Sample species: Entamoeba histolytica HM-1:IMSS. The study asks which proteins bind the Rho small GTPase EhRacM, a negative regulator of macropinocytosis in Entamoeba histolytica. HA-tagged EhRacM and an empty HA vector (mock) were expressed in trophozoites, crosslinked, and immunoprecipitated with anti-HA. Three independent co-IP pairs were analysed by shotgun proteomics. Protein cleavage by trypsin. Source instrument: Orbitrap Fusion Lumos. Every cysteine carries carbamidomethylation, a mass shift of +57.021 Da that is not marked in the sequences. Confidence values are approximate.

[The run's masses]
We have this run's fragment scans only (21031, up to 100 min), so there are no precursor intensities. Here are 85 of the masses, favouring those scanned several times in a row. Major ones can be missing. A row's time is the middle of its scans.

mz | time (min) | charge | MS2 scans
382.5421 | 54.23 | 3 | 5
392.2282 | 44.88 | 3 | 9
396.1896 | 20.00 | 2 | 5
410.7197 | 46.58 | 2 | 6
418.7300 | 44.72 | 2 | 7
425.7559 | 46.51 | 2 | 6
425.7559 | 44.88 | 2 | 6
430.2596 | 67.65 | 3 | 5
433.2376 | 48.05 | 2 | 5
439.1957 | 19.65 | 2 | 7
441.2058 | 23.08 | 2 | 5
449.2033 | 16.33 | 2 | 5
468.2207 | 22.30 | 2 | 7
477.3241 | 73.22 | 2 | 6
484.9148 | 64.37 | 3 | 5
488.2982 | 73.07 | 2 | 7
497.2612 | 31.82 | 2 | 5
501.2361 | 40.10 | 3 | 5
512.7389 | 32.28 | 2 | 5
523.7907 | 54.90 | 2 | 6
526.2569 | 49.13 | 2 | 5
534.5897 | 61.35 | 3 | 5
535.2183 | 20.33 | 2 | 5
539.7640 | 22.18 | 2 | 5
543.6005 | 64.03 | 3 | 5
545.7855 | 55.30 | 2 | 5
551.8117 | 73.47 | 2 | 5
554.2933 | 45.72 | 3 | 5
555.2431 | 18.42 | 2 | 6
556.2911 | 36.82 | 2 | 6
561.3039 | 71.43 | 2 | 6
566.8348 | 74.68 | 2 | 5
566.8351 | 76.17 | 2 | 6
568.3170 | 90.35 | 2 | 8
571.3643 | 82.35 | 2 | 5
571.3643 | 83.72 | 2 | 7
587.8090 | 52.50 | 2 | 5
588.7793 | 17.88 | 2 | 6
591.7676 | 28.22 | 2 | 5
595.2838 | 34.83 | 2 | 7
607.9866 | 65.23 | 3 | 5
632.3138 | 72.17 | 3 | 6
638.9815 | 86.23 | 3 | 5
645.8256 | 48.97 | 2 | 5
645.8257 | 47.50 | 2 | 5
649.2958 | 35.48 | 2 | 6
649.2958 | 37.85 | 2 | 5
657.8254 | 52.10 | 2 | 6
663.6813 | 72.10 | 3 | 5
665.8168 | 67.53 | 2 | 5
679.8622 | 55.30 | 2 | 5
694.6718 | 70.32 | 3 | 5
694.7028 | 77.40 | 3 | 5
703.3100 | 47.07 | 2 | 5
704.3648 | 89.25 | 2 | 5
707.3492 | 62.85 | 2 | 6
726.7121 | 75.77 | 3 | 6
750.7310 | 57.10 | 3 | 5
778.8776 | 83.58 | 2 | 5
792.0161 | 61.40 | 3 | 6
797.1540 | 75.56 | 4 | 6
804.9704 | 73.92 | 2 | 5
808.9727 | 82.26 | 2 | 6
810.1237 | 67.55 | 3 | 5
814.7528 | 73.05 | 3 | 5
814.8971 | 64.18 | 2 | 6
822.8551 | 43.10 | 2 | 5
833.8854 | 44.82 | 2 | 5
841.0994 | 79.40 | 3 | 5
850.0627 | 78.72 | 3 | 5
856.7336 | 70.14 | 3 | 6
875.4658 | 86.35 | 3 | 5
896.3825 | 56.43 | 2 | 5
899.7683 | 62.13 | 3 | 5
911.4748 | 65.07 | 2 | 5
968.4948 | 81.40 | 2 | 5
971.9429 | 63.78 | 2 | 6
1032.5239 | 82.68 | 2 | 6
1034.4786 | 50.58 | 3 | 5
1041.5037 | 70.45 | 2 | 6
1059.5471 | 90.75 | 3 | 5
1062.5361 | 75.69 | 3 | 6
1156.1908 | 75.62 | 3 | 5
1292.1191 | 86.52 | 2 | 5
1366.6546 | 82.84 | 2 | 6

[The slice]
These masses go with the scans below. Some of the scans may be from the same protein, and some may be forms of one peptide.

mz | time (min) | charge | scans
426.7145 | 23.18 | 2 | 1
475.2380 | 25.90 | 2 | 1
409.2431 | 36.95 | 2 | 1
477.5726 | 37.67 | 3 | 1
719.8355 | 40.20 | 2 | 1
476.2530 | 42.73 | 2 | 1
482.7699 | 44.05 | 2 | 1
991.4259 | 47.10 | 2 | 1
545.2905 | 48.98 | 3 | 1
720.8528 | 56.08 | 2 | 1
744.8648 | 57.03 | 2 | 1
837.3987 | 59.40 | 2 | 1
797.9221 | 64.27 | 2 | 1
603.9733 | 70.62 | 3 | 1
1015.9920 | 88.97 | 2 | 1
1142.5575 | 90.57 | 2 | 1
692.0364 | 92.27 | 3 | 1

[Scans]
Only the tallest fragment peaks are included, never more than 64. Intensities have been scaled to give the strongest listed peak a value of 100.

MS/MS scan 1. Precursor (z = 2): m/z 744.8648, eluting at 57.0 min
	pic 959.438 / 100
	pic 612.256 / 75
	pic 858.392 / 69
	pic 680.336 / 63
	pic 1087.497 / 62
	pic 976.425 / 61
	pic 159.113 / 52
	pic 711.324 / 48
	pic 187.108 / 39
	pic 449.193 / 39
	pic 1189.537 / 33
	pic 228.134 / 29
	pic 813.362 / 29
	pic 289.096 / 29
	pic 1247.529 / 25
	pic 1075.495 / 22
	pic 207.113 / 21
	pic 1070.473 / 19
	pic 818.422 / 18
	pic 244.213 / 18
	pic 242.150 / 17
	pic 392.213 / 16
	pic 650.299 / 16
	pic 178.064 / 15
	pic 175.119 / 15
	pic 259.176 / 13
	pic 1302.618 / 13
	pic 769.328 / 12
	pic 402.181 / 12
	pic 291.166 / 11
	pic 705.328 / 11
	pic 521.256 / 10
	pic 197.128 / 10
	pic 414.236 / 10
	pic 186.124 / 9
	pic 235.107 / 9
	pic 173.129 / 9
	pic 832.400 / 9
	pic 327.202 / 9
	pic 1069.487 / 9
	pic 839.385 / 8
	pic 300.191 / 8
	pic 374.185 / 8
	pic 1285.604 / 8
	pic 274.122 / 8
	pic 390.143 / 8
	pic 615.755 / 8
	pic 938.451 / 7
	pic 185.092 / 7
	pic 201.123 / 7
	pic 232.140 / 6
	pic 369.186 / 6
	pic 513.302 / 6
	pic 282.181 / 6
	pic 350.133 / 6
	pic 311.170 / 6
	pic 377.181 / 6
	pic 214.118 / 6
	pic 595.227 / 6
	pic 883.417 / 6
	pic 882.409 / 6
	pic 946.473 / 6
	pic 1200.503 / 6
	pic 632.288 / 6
Fragment annotation:
y8 976.425
a2 159.113
b2 187.108
y10 1189.537
y7 813.362
y9 1075.495
y4 392.213
y6 650.299
y11 1302.618
y3 291.166
y5 521.256
b4 414.236
internal-VIN 327.202
b3 300.191
y11-17 1285.604
b5 513.302
b3-18 282.181
internal-NVY 377.181
y6-18 632.288
Top hit: SVINVYYEETGSK - 99%

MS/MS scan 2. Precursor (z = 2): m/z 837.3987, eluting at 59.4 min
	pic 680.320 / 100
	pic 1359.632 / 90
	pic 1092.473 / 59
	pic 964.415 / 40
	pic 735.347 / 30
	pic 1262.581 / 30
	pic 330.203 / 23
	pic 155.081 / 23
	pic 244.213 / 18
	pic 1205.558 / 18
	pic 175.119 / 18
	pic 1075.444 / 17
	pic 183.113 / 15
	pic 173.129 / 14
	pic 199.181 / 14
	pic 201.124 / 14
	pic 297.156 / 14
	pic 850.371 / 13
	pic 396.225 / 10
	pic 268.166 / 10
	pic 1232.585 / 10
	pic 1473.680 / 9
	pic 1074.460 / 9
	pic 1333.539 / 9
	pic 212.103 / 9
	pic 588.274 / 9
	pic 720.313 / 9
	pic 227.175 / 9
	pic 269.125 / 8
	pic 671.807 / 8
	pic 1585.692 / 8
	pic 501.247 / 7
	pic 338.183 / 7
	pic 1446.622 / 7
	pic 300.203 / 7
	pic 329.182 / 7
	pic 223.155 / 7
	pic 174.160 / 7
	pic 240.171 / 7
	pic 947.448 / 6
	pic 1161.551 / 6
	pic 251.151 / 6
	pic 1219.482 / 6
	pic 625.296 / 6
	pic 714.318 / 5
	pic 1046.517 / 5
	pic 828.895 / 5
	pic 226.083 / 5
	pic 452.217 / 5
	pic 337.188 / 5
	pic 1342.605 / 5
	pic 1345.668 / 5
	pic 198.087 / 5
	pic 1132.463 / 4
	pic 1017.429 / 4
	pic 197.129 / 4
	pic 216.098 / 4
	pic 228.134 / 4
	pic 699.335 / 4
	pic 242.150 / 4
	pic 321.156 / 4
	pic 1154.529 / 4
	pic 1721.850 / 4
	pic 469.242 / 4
Fragment annotation:
y11^2 680.320
y11 1359.632
y8 1092.473
y7 964.415
y5 735.347
y10 1262.581
internal-PG 155.081
y9 1205.558
y1 175.119
y8-17 1075.444
b2-18 183.113
a2 173.129
b2 201.124
b3-18 297.156
y6 850.371
internal-PGIQ 396.225
internal-PGI 268.166
y12 1473.680
y8-18 1074.460
internal-NP 212.103
y4 588.274
internal-NPG 269.125
y11-17^2 671.807
y3 501.247
y2 338.183
internal-PGIQND 625.296
prec-17^2 828.895
b5-17 452.217
y11-17 1342.605
internal-TN-18 198.087
internal-TN 216.098
internal-IQ 242.150
y2-17 321.156
b5 469.242
Top hit: VTNPGIQNDFSYYR - 99%

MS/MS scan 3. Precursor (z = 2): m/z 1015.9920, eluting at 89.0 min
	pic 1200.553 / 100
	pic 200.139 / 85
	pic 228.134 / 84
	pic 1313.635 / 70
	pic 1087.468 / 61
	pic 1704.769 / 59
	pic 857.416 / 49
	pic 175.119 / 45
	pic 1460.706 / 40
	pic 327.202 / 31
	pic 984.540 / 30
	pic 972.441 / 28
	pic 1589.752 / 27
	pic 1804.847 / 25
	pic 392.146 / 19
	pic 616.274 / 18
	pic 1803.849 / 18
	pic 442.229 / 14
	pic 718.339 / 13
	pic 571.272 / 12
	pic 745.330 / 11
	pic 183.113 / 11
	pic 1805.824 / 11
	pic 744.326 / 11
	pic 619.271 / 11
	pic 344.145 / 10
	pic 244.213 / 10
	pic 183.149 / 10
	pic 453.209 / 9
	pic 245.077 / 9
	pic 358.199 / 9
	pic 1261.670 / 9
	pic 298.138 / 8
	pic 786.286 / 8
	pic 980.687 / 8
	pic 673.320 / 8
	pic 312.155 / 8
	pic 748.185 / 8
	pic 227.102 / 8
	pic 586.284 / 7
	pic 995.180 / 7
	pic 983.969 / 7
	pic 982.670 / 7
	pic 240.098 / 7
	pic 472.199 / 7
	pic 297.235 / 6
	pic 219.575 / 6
Fragment annotation:
y9 1200.553
a2 200.139
b2 228.134
y10 1313.635
y8 1087.468
y13 1704.769
y6 857.416
y1 175.119
y11 1460.706
b3 327.202
y7 972.441
y12 1589.752
y14 isotope 1804.847
internal-DEF 392.146
y4 616.274
y14 1803.849
b4 442.229
b6 718.339
b5 571.272
y5 744.326
internal-VDE 344.145
y3 453.209
internal-DE 245.077
Top hit: NLVDEFILDDIQYYDR - 99%

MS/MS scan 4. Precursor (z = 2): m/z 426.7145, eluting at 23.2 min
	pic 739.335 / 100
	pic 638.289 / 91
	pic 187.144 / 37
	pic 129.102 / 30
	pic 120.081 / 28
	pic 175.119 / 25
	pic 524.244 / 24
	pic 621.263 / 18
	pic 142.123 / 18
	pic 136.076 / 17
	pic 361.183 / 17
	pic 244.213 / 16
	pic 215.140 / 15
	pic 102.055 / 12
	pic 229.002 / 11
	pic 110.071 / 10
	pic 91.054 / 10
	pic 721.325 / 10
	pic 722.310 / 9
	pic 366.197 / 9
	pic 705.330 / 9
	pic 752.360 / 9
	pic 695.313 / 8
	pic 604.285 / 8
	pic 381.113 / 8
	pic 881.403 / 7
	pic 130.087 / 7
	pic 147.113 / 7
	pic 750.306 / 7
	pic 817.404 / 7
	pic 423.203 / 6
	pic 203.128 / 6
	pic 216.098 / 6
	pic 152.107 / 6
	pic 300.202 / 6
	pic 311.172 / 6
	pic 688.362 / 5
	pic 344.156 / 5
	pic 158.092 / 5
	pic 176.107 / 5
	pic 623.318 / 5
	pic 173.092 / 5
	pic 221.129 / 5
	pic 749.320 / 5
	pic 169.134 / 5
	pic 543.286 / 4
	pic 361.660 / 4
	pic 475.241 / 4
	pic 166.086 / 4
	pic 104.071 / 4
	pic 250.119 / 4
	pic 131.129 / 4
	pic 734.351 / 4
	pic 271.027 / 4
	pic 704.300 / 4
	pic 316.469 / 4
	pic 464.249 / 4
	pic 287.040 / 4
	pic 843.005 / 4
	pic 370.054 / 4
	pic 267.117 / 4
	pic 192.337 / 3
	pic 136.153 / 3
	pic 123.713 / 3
Fragment annotation:
y6 739.335
y5 638.289
a2 187.144
y1 175.119
y4 524.244
y5-17 621.263
imm(Y) 136.076
y3 361.183
b2 215.140
imm(E) 102.055
y6-18 721.325
y6-17 722.310
internal-TN 216.098
b3-18 311.172
y3-17 344.156
y1-17 158.092
y6-17^2 361.660
Top hit: ITNYGER - 99%
Another precursor seems to contribute: VGDKEESIM(+15.99)TR (3+, m/z 427.54): y3 423.203, y5 623.318, y6 752.360, y7 881.403

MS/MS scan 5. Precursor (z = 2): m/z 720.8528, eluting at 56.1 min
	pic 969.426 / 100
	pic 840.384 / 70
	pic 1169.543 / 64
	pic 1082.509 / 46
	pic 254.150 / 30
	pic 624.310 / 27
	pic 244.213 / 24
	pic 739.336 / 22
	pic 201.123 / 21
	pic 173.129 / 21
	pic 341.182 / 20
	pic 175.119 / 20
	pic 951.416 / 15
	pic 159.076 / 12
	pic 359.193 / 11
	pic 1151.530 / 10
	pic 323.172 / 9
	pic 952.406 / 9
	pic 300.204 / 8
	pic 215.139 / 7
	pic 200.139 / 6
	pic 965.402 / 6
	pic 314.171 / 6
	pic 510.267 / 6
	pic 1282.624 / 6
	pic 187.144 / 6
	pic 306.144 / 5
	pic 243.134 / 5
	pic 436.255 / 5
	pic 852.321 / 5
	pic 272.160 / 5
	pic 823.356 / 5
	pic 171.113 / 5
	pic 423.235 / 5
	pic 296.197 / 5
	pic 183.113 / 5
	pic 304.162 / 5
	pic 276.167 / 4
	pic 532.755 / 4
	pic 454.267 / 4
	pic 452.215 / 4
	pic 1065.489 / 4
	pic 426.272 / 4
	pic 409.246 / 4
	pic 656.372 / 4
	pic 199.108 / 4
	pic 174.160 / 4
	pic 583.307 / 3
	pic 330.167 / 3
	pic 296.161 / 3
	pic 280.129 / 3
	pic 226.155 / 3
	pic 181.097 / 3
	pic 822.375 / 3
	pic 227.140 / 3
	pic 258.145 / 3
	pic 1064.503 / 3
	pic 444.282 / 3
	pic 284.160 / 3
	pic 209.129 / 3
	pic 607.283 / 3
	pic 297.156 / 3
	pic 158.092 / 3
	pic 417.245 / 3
Fragment annotation:
y8 969.426
y7 840.384
y10 1169.543
y9 1082.509
b3-18 254.150
y5 624.310
y6 739.336
internal-LS 201.123
internal-LS-28 173.129
b4-18 341.182
y1 175.119
y8-18 951.416
b2 159.076
b4 359.193
y10-18 1151.530
y8-17 952.406
internal-TL 215.139
y4 510.267
y11 1282.624
internal-TL-28 187.144
internal-LE 243.134
b3 272.160
y7-17 823.356
y3 423.235
internal-LS-18 183.113
y2 276.167
y9-18^2 532.755
b5-18 454.267
y9-17 1065.489
b6-18 583.307
internal-SLE 330.167
y7-18 822.375
y9-18 1064.503
y5-17 607.283
y1-17 158.092
Top hit: GTLSLETDNSFTR - 99%

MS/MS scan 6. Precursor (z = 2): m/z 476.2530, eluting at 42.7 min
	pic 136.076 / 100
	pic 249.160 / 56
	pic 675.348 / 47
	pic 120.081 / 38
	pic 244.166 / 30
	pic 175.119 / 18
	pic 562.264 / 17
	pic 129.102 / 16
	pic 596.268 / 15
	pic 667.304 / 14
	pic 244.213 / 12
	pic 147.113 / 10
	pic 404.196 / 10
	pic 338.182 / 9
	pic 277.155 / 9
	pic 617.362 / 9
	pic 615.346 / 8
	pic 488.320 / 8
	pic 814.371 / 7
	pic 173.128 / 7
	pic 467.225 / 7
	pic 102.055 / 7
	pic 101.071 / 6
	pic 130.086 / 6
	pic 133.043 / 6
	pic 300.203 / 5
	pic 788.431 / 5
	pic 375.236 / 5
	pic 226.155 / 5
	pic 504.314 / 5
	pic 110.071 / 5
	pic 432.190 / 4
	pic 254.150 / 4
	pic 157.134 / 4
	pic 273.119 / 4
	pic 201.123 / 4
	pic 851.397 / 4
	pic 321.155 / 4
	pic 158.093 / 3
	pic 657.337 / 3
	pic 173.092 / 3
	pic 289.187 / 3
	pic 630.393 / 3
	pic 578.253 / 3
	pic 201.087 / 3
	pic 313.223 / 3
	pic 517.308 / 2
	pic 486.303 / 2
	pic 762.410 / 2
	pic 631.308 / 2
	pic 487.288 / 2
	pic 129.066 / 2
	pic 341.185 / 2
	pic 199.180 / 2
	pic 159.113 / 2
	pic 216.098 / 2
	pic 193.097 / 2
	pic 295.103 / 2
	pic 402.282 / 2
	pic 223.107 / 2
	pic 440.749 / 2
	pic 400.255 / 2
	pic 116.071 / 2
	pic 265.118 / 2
Fragment annotation:
imm(Y) 136.076
a2 249.160
y6 675.348
y2 244.166
y5 562.264
y1-18 129.102
y1 147.113
y3 404.196
y6^2 338.182
b2 277.155
internal-LS-28 173.128
y1-17 130.086
imm(C(cam)) 133.043
y7 788.431
y2-18 226.155
internal-LSAC 432.190
internal-LS 201.123
y6-18 657.337
Top hit: YILSACPK - 99%
Another precursor seems to contribute: KAISSQFAEEYR (3+, m/z 476.91): y1 175.119, b3 313.223, b4 400.255, y3 467.225, b5 487.288, y4 596.268, b6 615.346, y5 667.304, b7 762.410, y6 814.371

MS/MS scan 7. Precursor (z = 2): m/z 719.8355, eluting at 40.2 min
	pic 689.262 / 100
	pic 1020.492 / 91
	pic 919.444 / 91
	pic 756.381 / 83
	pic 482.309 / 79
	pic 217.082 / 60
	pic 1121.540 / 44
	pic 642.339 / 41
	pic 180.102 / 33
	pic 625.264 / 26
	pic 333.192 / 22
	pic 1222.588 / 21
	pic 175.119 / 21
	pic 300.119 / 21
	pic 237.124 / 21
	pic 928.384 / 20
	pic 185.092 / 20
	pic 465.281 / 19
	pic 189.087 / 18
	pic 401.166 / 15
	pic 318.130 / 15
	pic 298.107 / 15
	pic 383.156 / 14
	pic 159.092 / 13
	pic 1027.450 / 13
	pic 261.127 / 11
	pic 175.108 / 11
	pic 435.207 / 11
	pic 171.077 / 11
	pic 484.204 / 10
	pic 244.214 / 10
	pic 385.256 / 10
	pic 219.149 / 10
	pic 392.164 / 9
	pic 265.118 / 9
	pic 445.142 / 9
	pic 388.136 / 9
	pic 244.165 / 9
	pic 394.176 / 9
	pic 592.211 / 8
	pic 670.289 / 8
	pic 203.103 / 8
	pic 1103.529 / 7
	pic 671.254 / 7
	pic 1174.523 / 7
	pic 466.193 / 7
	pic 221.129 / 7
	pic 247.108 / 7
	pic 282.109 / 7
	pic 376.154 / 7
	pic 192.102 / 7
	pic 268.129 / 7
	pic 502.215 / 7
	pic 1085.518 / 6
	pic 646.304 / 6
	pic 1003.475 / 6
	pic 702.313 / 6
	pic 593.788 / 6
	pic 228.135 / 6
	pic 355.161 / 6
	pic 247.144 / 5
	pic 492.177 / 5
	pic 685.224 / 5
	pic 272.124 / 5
Fragment annotation:
y8 1020.492
y7 919.444
y6 756.381
y4 482.309
b2 217.082
y9 1121.540
y5 642.339
y10 1222.588
y1 175.119
b3-18 300.119
internal-TY-28 237.124
internal-TT-18 185.092
y4-17 465.281
a2 189.087
b4-18 401.166
b3 318.130
internal-TT-28 175.108
y3 385.256
internal-TY 265.118
internal-TT 203.103
y9-18 1103.529
internal-TY-18 247.108
b5-18 502.215
y8-17 1003.475
Top hit: TDTTTYNCPPIR - 99%

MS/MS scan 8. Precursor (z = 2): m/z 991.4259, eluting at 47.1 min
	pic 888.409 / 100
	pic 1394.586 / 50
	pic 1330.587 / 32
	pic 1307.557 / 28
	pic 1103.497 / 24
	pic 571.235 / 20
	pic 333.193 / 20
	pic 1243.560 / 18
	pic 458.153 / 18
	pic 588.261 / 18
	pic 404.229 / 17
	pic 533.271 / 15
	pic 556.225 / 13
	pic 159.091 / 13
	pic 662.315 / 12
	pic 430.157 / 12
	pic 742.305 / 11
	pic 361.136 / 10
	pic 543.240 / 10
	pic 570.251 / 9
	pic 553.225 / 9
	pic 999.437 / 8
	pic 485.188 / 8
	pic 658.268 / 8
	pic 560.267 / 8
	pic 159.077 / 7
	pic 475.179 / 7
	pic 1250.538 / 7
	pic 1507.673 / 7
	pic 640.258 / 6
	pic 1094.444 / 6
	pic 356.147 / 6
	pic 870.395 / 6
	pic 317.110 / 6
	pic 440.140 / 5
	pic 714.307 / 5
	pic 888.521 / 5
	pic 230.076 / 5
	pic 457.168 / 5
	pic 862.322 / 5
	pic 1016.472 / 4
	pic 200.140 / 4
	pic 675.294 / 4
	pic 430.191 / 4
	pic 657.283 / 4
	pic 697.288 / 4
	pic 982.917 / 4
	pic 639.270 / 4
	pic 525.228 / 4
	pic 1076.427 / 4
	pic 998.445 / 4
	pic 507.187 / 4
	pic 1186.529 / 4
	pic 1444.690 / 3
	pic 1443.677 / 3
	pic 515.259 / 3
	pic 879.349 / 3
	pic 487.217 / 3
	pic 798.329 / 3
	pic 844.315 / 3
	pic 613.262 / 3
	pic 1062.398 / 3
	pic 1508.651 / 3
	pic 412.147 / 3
Fragment annotation:
y7 888.409
y12 1394.586
y12-64 1330.587
y11 1307.557
y9 1103.497
b6-17 571.235
y2 333.193
y11-64 1243.560
b5-17 458.153
b6 588.261
y3 404.229
y4 533.271
internal-PEEEA 556.225
imm(W) 159.091
y5 662.315
internal-PEEEAW 742.305
b4 361.136
b6-18 570.251
y8-17 999.437
internal-PEEE 485.188
b7-17 658.268
a6 560.267
b2 159.077
b5 475.179
y10 1250.538
y13 1507.673
b11 1094.444
internal-PEE 356.147
y7-18 870.395
internal-SDN 317.110
b8-18 714.307
internal-DN 230.076
b5-18 457.168
b9-17 862.322
y8 1016.472
b7 675.294
internal-SDNL 430.191
b7-18 657.283
prec-17^2 982.917
b11-18 1076.427
y8-18 998.445
y10-64 1186.529
y13-64 isotope 1444.690
y13-64 1443.677
y4-18 515.259
b9 879.349
Top hit: TGSDNLSGM(+15.99)SQPEEEAWK - 99%

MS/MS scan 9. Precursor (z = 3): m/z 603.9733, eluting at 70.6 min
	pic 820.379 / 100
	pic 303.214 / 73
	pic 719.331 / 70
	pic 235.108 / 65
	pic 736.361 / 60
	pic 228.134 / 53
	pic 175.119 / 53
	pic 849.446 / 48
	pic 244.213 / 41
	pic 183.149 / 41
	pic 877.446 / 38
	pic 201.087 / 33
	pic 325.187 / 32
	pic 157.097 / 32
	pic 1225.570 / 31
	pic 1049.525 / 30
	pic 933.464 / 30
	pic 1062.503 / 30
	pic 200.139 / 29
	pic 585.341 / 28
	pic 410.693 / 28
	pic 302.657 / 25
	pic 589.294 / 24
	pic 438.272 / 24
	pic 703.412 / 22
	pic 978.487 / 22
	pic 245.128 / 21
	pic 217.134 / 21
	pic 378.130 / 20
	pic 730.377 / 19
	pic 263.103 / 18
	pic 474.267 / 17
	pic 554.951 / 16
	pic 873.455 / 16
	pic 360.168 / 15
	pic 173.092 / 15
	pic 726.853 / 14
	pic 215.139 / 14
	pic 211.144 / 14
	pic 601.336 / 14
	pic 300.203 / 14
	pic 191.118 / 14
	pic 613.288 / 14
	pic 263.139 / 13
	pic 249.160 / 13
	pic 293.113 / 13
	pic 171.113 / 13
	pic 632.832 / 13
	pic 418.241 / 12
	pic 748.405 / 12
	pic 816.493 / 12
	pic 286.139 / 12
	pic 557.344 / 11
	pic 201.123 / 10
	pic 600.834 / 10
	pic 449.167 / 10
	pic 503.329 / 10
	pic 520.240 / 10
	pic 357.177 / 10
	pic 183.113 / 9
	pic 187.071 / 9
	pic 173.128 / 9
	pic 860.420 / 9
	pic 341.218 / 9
Fragment annotation:
y7 820.379
y2 303.214
y6 719.331
y1 175.119
a7 849.446
b7 877.446
internal-PIN 325.187
y10 1225.570
y8 933.464
y9 1062.503
b5 585.341
y7^2 410.693
y5^2 302.657
internal-PINI 438.272
b2 245.128
a2 217.134
internal-PINIYE 730.377
y14^3 554.951
y6^2 360.168
y12^2 726.853
internal-PINIY 601.336
y10^2 613.288
y3 418.241
b6 748.405
a5 557.344
internal-NIYE 520.240
b7-17 860.420
internal-INI 341.218
Top hit: FPINIYEITDGEDKR - 99%

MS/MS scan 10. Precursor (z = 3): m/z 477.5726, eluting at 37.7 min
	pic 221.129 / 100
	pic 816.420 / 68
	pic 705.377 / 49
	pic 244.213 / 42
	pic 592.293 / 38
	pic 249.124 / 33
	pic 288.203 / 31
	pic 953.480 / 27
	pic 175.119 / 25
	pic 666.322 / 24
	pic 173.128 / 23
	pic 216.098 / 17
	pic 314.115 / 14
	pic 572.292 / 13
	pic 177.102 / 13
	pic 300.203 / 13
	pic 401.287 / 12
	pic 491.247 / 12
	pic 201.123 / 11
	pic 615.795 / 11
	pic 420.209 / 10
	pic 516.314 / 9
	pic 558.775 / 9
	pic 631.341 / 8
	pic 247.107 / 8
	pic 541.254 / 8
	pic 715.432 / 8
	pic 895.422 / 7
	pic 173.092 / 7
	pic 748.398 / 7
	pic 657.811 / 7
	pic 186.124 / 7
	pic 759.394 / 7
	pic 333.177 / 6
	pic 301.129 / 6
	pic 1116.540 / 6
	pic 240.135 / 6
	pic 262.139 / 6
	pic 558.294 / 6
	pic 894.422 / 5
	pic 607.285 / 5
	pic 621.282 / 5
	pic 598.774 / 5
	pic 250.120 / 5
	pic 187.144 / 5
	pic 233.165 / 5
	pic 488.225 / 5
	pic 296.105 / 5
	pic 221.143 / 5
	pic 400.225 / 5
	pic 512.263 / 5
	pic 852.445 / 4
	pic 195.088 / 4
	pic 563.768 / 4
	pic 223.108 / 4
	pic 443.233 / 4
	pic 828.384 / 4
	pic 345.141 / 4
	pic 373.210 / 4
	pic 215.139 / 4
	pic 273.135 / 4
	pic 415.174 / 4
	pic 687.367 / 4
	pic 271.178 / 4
Fragment annotation:
y7 816.420
y2 288.203
y8 953.480
y1 175.119
y11^2 666.322
a2 173.128
y3 401.287
b2 201.123
y10^2 615.795
y4 516.314
y9^2 558.775
y5 631.341
y11-17^2 657.811
y6 759.394
y9 1116.540
y10-17^2 607.285
internal-NYH 415.174
y2-17 271.178
Top hit: VTNYHGQDDLIR - 99%
Another precursor seems to contribute: TFITASADK (2+, m/z 477.25): b2 249.124, y2 262.139, y3 333.177, y4 420.209, y5 491.247, y6 592.293, y7 705.377, y8 852.445

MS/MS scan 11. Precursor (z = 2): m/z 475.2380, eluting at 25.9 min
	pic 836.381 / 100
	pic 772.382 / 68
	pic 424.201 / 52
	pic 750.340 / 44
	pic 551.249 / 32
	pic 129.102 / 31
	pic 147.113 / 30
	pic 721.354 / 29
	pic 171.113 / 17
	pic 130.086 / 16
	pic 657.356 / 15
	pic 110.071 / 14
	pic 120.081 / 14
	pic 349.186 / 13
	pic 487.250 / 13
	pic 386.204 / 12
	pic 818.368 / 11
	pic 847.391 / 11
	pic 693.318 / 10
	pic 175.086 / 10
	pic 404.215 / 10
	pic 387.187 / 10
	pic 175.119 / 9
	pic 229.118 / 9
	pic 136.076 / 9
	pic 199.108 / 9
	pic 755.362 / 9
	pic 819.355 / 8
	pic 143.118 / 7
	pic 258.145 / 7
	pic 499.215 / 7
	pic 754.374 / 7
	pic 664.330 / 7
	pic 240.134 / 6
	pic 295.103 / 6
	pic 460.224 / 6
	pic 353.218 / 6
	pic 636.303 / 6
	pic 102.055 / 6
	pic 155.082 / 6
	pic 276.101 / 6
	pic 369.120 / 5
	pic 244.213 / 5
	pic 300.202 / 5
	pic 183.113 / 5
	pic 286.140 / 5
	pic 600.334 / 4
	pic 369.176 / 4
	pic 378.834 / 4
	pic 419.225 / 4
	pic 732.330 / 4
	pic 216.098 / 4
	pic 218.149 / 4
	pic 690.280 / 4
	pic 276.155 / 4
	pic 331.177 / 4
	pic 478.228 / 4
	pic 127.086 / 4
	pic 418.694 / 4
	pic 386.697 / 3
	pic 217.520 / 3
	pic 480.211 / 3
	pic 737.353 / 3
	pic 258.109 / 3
Fragment annotation:
y1-18 129.102
y1 147.113
y6 721.354
y1-17 130.086
y6-64 657.356
y3-18 386.204
y3 404.215
y3-17 387.187
b2 229.118
a3 258.145
y5 664.330
a1 102.055
b3 286.140
y5-64 600.334
b4-64 369.176
y2 276.155
Top hit: EVGM(+15.99)IQEK - 95%

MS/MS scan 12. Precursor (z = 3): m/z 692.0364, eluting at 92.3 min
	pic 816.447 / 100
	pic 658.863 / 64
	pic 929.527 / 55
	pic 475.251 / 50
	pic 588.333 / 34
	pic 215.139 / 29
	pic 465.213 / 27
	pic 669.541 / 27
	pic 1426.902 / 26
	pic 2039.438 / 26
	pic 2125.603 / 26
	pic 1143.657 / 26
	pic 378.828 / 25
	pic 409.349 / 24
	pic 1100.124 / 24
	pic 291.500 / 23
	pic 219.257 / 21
Fragment annotation:
y7 816.447
y8 929.527
y4 475.251
y5 588.333
internal-TL 215.139
y10 1143.657
Top hit: GNSTTEIEVTLIDLLEQAK - 90%

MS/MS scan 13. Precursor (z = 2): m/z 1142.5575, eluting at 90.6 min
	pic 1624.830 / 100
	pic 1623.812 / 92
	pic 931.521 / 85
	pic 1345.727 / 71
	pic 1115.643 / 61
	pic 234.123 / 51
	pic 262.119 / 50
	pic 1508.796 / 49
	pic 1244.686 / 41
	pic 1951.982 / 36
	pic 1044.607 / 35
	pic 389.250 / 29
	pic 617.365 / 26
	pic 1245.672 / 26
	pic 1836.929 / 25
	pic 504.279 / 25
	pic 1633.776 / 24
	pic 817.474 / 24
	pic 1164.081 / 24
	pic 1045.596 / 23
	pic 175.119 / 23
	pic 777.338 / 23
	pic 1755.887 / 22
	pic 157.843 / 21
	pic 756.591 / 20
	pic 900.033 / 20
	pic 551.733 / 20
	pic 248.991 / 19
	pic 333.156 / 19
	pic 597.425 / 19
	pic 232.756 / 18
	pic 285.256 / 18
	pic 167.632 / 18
Fragment annotation:
y14 isotope 1624.830
y14 1623.812
y8 931.521
y12 1345.727
y10 1115.643
a2 234.123
b2 262.119
y13 1508.796
y11 1244.686
y17 1951.982
y9 1044.607
y3 389.250
y5 617.365
y16 1836.929
y4 504.279
y7 817.474
y1 175.119
b3 333.156
Top hit: NFADNVDYTEAINSLLDTIR - 99%

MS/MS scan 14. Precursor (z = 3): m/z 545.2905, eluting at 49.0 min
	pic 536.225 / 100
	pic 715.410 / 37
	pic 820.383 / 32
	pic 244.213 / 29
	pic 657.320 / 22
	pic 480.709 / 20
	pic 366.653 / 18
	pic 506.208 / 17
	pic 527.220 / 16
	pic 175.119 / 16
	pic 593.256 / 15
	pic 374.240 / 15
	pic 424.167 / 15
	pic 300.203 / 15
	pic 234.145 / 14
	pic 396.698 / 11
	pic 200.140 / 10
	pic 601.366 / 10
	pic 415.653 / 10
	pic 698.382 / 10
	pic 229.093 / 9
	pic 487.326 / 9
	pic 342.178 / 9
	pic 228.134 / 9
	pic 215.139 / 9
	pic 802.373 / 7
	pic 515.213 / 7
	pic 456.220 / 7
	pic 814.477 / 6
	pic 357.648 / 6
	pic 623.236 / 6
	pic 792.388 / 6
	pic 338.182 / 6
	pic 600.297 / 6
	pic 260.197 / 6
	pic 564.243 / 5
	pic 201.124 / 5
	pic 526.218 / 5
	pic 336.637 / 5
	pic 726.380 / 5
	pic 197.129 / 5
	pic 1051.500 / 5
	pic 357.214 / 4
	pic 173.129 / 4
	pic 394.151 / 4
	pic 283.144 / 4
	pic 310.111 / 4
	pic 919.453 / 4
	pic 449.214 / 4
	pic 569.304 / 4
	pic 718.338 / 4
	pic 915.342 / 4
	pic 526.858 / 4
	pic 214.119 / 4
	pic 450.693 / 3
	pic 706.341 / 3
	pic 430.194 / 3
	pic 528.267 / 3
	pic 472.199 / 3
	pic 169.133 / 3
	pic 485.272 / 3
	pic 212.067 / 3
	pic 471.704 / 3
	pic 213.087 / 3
Fragment annotation:
y6 715.410
b8 820.383
b7 657.320
y3 374.240
a3 200.140
y5 601.366
y6-17 698.382
y4 487.326
internal-NNI 342.178
b3 228.134
b8-18 802.373
internal-NNIN 456.220
y7 814.477
a8 792.388
b6 600.297
y2 260.197
y3-17 357.214
b9 919.453
internal-KEDG 430.194
b5 485.272
Top hit: GGIKEDGYVNNINIK - 99%

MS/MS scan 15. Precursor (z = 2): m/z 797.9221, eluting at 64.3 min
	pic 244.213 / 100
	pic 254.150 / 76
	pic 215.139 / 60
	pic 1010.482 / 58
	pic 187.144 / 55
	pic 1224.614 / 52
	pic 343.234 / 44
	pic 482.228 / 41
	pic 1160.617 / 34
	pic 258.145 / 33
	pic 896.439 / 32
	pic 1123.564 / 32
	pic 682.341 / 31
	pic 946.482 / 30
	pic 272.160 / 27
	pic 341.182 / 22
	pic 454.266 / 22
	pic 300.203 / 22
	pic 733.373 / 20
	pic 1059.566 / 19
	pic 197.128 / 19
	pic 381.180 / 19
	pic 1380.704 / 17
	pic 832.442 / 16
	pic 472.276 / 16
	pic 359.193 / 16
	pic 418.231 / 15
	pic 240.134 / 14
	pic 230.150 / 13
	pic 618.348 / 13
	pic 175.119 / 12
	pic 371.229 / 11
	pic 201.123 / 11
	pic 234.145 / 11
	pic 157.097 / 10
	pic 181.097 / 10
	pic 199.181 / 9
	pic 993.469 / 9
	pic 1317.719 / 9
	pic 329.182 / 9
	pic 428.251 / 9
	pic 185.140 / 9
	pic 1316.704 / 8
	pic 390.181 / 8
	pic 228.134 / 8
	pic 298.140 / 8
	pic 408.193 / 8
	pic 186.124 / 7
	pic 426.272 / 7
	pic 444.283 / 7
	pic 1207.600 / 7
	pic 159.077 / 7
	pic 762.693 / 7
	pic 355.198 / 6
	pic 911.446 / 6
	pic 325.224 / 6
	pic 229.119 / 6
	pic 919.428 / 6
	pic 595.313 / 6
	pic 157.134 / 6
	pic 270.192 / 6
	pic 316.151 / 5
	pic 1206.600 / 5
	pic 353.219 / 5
Fragment annotation:
b3-18 254.150
b2 215.139
y9 1010.482
a2 187.144
y11 1224.614
a4 343.234
y4 482.228
y11-64 1160.617
internal-TGV 258.145
y8 896.439
y10 1123.564
y6 682.341
y9-64 946.482
b3 272.160
b5-18 454.266
y7-64 733.373
y10-64 1059.566
b2-18 197.128
y3 381.180
y13 1380.704
y8-64 832.442
b5 472.276
internal-TGVT 359.193
y4-64 418.231
internal-TGV-18 240.134
y6-64 618.348
b4 371.229
internal-VT 201.123
y2 234.145
internal-GV 157.097
y13-64 isotope 1317.719
internal-TLN 329.182
internal-VTLN 428.251
y13-64 1316.704
y7-18^2 390.181
internal-LN 228.134
internal-DSI-18 298.140
a5 444.283
y11-18 isotope 1207.600
internal-TG 159.077
y5 595.313
internal-DSI 316.151
y11-18 1206.600
b4-18 353.219
Top hit: ITGVTLNVDSITM(+15.99)SK - 99%

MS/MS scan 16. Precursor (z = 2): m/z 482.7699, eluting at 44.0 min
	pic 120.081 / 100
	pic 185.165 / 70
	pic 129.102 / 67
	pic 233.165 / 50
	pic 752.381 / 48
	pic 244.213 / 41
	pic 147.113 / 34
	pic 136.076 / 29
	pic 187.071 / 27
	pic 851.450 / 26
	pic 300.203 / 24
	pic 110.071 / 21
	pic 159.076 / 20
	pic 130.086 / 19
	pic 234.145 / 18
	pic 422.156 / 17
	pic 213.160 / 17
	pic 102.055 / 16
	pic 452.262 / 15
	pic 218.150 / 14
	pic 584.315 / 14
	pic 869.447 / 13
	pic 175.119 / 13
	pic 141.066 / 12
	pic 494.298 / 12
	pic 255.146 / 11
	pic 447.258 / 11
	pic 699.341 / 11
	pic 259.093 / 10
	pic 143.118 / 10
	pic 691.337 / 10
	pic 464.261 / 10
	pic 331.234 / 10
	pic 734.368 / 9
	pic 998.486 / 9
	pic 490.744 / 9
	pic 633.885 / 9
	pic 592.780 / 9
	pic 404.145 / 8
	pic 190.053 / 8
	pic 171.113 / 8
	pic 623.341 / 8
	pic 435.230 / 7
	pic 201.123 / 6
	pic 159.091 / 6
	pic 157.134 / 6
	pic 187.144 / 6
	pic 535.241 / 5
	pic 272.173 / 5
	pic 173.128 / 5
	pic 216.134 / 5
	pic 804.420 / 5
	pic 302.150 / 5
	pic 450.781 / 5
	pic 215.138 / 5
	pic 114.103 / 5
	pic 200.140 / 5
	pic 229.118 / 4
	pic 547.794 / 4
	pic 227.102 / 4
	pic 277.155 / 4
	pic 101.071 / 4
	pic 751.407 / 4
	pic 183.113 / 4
Fragment annotation:
a2 185.165
y1-18 129.102
y6 752.381
y1 147.113
imm(Y) 136.076
y7 851.450
y1-17 130.086
internal-EEY 422.156
b2 213.160
imm(E) 102.055
y2 218.150
y4 494.298
y3 331.234
y6-18 734.368
internal-EEY-18 404.145
y5 623.341
y2-17 201.123
internal-EEYL 535.241
y2-18 200.140
Top hit: IVEEYLAK - 99%
Another precursor seems to contribute: FIGEEGLDHGGVSK (3+, m/z 482.24): y2 234.145, y5 447.258, y6 584.315, y7 699.341, y9 869.447, y10 998.486

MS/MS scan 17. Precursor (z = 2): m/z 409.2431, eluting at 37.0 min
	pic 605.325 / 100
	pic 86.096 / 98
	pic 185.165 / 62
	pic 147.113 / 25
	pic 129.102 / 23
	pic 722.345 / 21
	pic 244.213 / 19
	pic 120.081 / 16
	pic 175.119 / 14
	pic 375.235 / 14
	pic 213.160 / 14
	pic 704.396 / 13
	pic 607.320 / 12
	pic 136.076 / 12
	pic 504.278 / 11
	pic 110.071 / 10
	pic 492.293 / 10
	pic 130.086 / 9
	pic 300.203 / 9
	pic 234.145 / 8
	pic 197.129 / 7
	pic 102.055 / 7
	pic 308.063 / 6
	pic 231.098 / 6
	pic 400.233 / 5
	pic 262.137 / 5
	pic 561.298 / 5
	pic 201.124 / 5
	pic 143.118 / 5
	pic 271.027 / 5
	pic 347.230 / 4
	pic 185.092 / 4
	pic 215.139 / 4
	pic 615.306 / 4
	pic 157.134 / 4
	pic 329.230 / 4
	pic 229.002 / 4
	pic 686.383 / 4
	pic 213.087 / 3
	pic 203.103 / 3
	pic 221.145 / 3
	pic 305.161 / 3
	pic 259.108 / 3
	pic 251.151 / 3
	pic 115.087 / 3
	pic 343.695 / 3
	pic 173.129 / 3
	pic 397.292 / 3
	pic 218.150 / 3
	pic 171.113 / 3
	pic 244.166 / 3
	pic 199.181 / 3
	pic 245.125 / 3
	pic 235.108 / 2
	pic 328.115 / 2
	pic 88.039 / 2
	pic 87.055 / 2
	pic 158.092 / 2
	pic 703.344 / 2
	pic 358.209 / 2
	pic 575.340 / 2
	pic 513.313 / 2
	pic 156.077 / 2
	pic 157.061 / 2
Fragment annotation:
y5 605.325
imm(L/I) 86.096
a2 185.165
y1 175.119
y3 375.235
b2 213.160
y6 704.396
y4 504.278
imm(E) 102.055
internal-TE 231.098
prec-18^2 400.233
internal-VT 201.124
y6-18 686.383
internal-TE-18 213.087
internal-TE-28 203.103
y6-18^2 343.695
internal-VT-28 173.129
y2-17 245.125
y1-17 158.092
y3-17 358.209
Top hit: LVTELSR - 99%

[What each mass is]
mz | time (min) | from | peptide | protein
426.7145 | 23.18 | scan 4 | ITNYGER | Serine-threonine-isoleucine rich protein, putative (C4LTM6)
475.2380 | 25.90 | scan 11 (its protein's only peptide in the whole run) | EVGM(+15.99)IQEK | tRNA (guanine-N(7)-)-methyltransferase (C4LUV8) (rests on one peptide)
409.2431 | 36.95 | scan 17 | LVTELSR | CYRIA/CYRIB Rac1 binding domain-containing protein (C4M3D8)
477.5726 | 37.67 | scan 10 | VTNYHGQDDLIR | CYRIA/CYRIB Rac1 binding domain-containing protein (C4M3D8)
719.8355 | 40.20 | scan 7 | TDTTTYNCPPIR | Serine-threonine-isoleucine rich protein, putative (C4LTM6)
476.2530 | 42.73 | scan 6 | YILSACPK | Serine-threonine-isoleucine rich protein, putative (C4LTM6)
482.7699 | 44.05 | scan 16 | IVEEYLAK | Trafficking protein particle complex subunit (C4M937)
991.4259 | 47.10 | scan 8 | TGSDNLSGM(+15.99)SQPEEEAWK | CYRIA/CYRIB Rac1 binding domain-containing protein (C4M3D8)
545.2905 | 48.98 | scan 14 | GGIKEDGYVNNINIK | Serine-threonine-isoleucine rich protein, putative (C4LTM6)
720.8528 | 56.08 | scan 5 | GTLSLETDNSFTR | Serine-threonine-isoleucine rich protein, putative (C4LTM6)
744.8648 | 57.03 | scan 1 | SVINVYYEETGSK | Serine-threonine-isoleucine rich protein, putative (C4LTM6)
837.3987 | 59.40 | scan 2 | VTNPGIQNDFSYYR | CYRIA/CYRIB Rac1 binding domain-containing protein (C4M3D8)
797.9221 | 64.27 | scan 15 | ITGVTLNVDSITM(+15.99)SK | Serine-threonine-isoleucine rich protein, putative (C4LTM6)
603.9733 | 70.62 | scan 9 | FPINIYEITDGEDKR | Serine-threonine-isoleucine rich protein, putative (C4LTM6)
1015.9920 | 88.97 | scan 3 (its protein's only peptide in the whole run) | NLVDEFILDDIQYYDR | Chitinase (C4LTV9) (rests on one peptide)
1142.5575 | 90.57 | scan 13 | NFADNVDYTEAINSLLDTIR | CYRIA/CYRIB Rac1 binding domain-containing protein (C4M3D8)
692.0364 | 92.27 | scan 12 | GNSTTEIEVTLIDLLEQAK | Trafficking protein particle complex subunit (C4M937)

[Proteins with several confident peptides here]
- Scans 1, 4, 5, 6, 7, 9, 14 and 15: 8 peptides of Serine-threonine-isoleucine rich protein, putative (EHI_012330, C4LTM6). These scans cover residues 1982-1993, 2042-2048, 2071-2085, 2088-2115, 2172-2186, 2255-2262 and 2482-2494 of its 2627 residues.
- Scans 2, 8, 10, 13 and 17: 5 peptides of CYRIA/CYRIB Rac1 binding domain-containing protein (EHI_095810, C4M3D8). These scans cover residues 51-62, 69-86, 112-118, 150-163 and 284-303 of its 323 residues.
- Scans 12 and 16: 2 peptides of Trafficking protein particle complex subunit (EHI_025820, C4M937). These scans cover residues 63-70 and 167-185 of its 191 residues.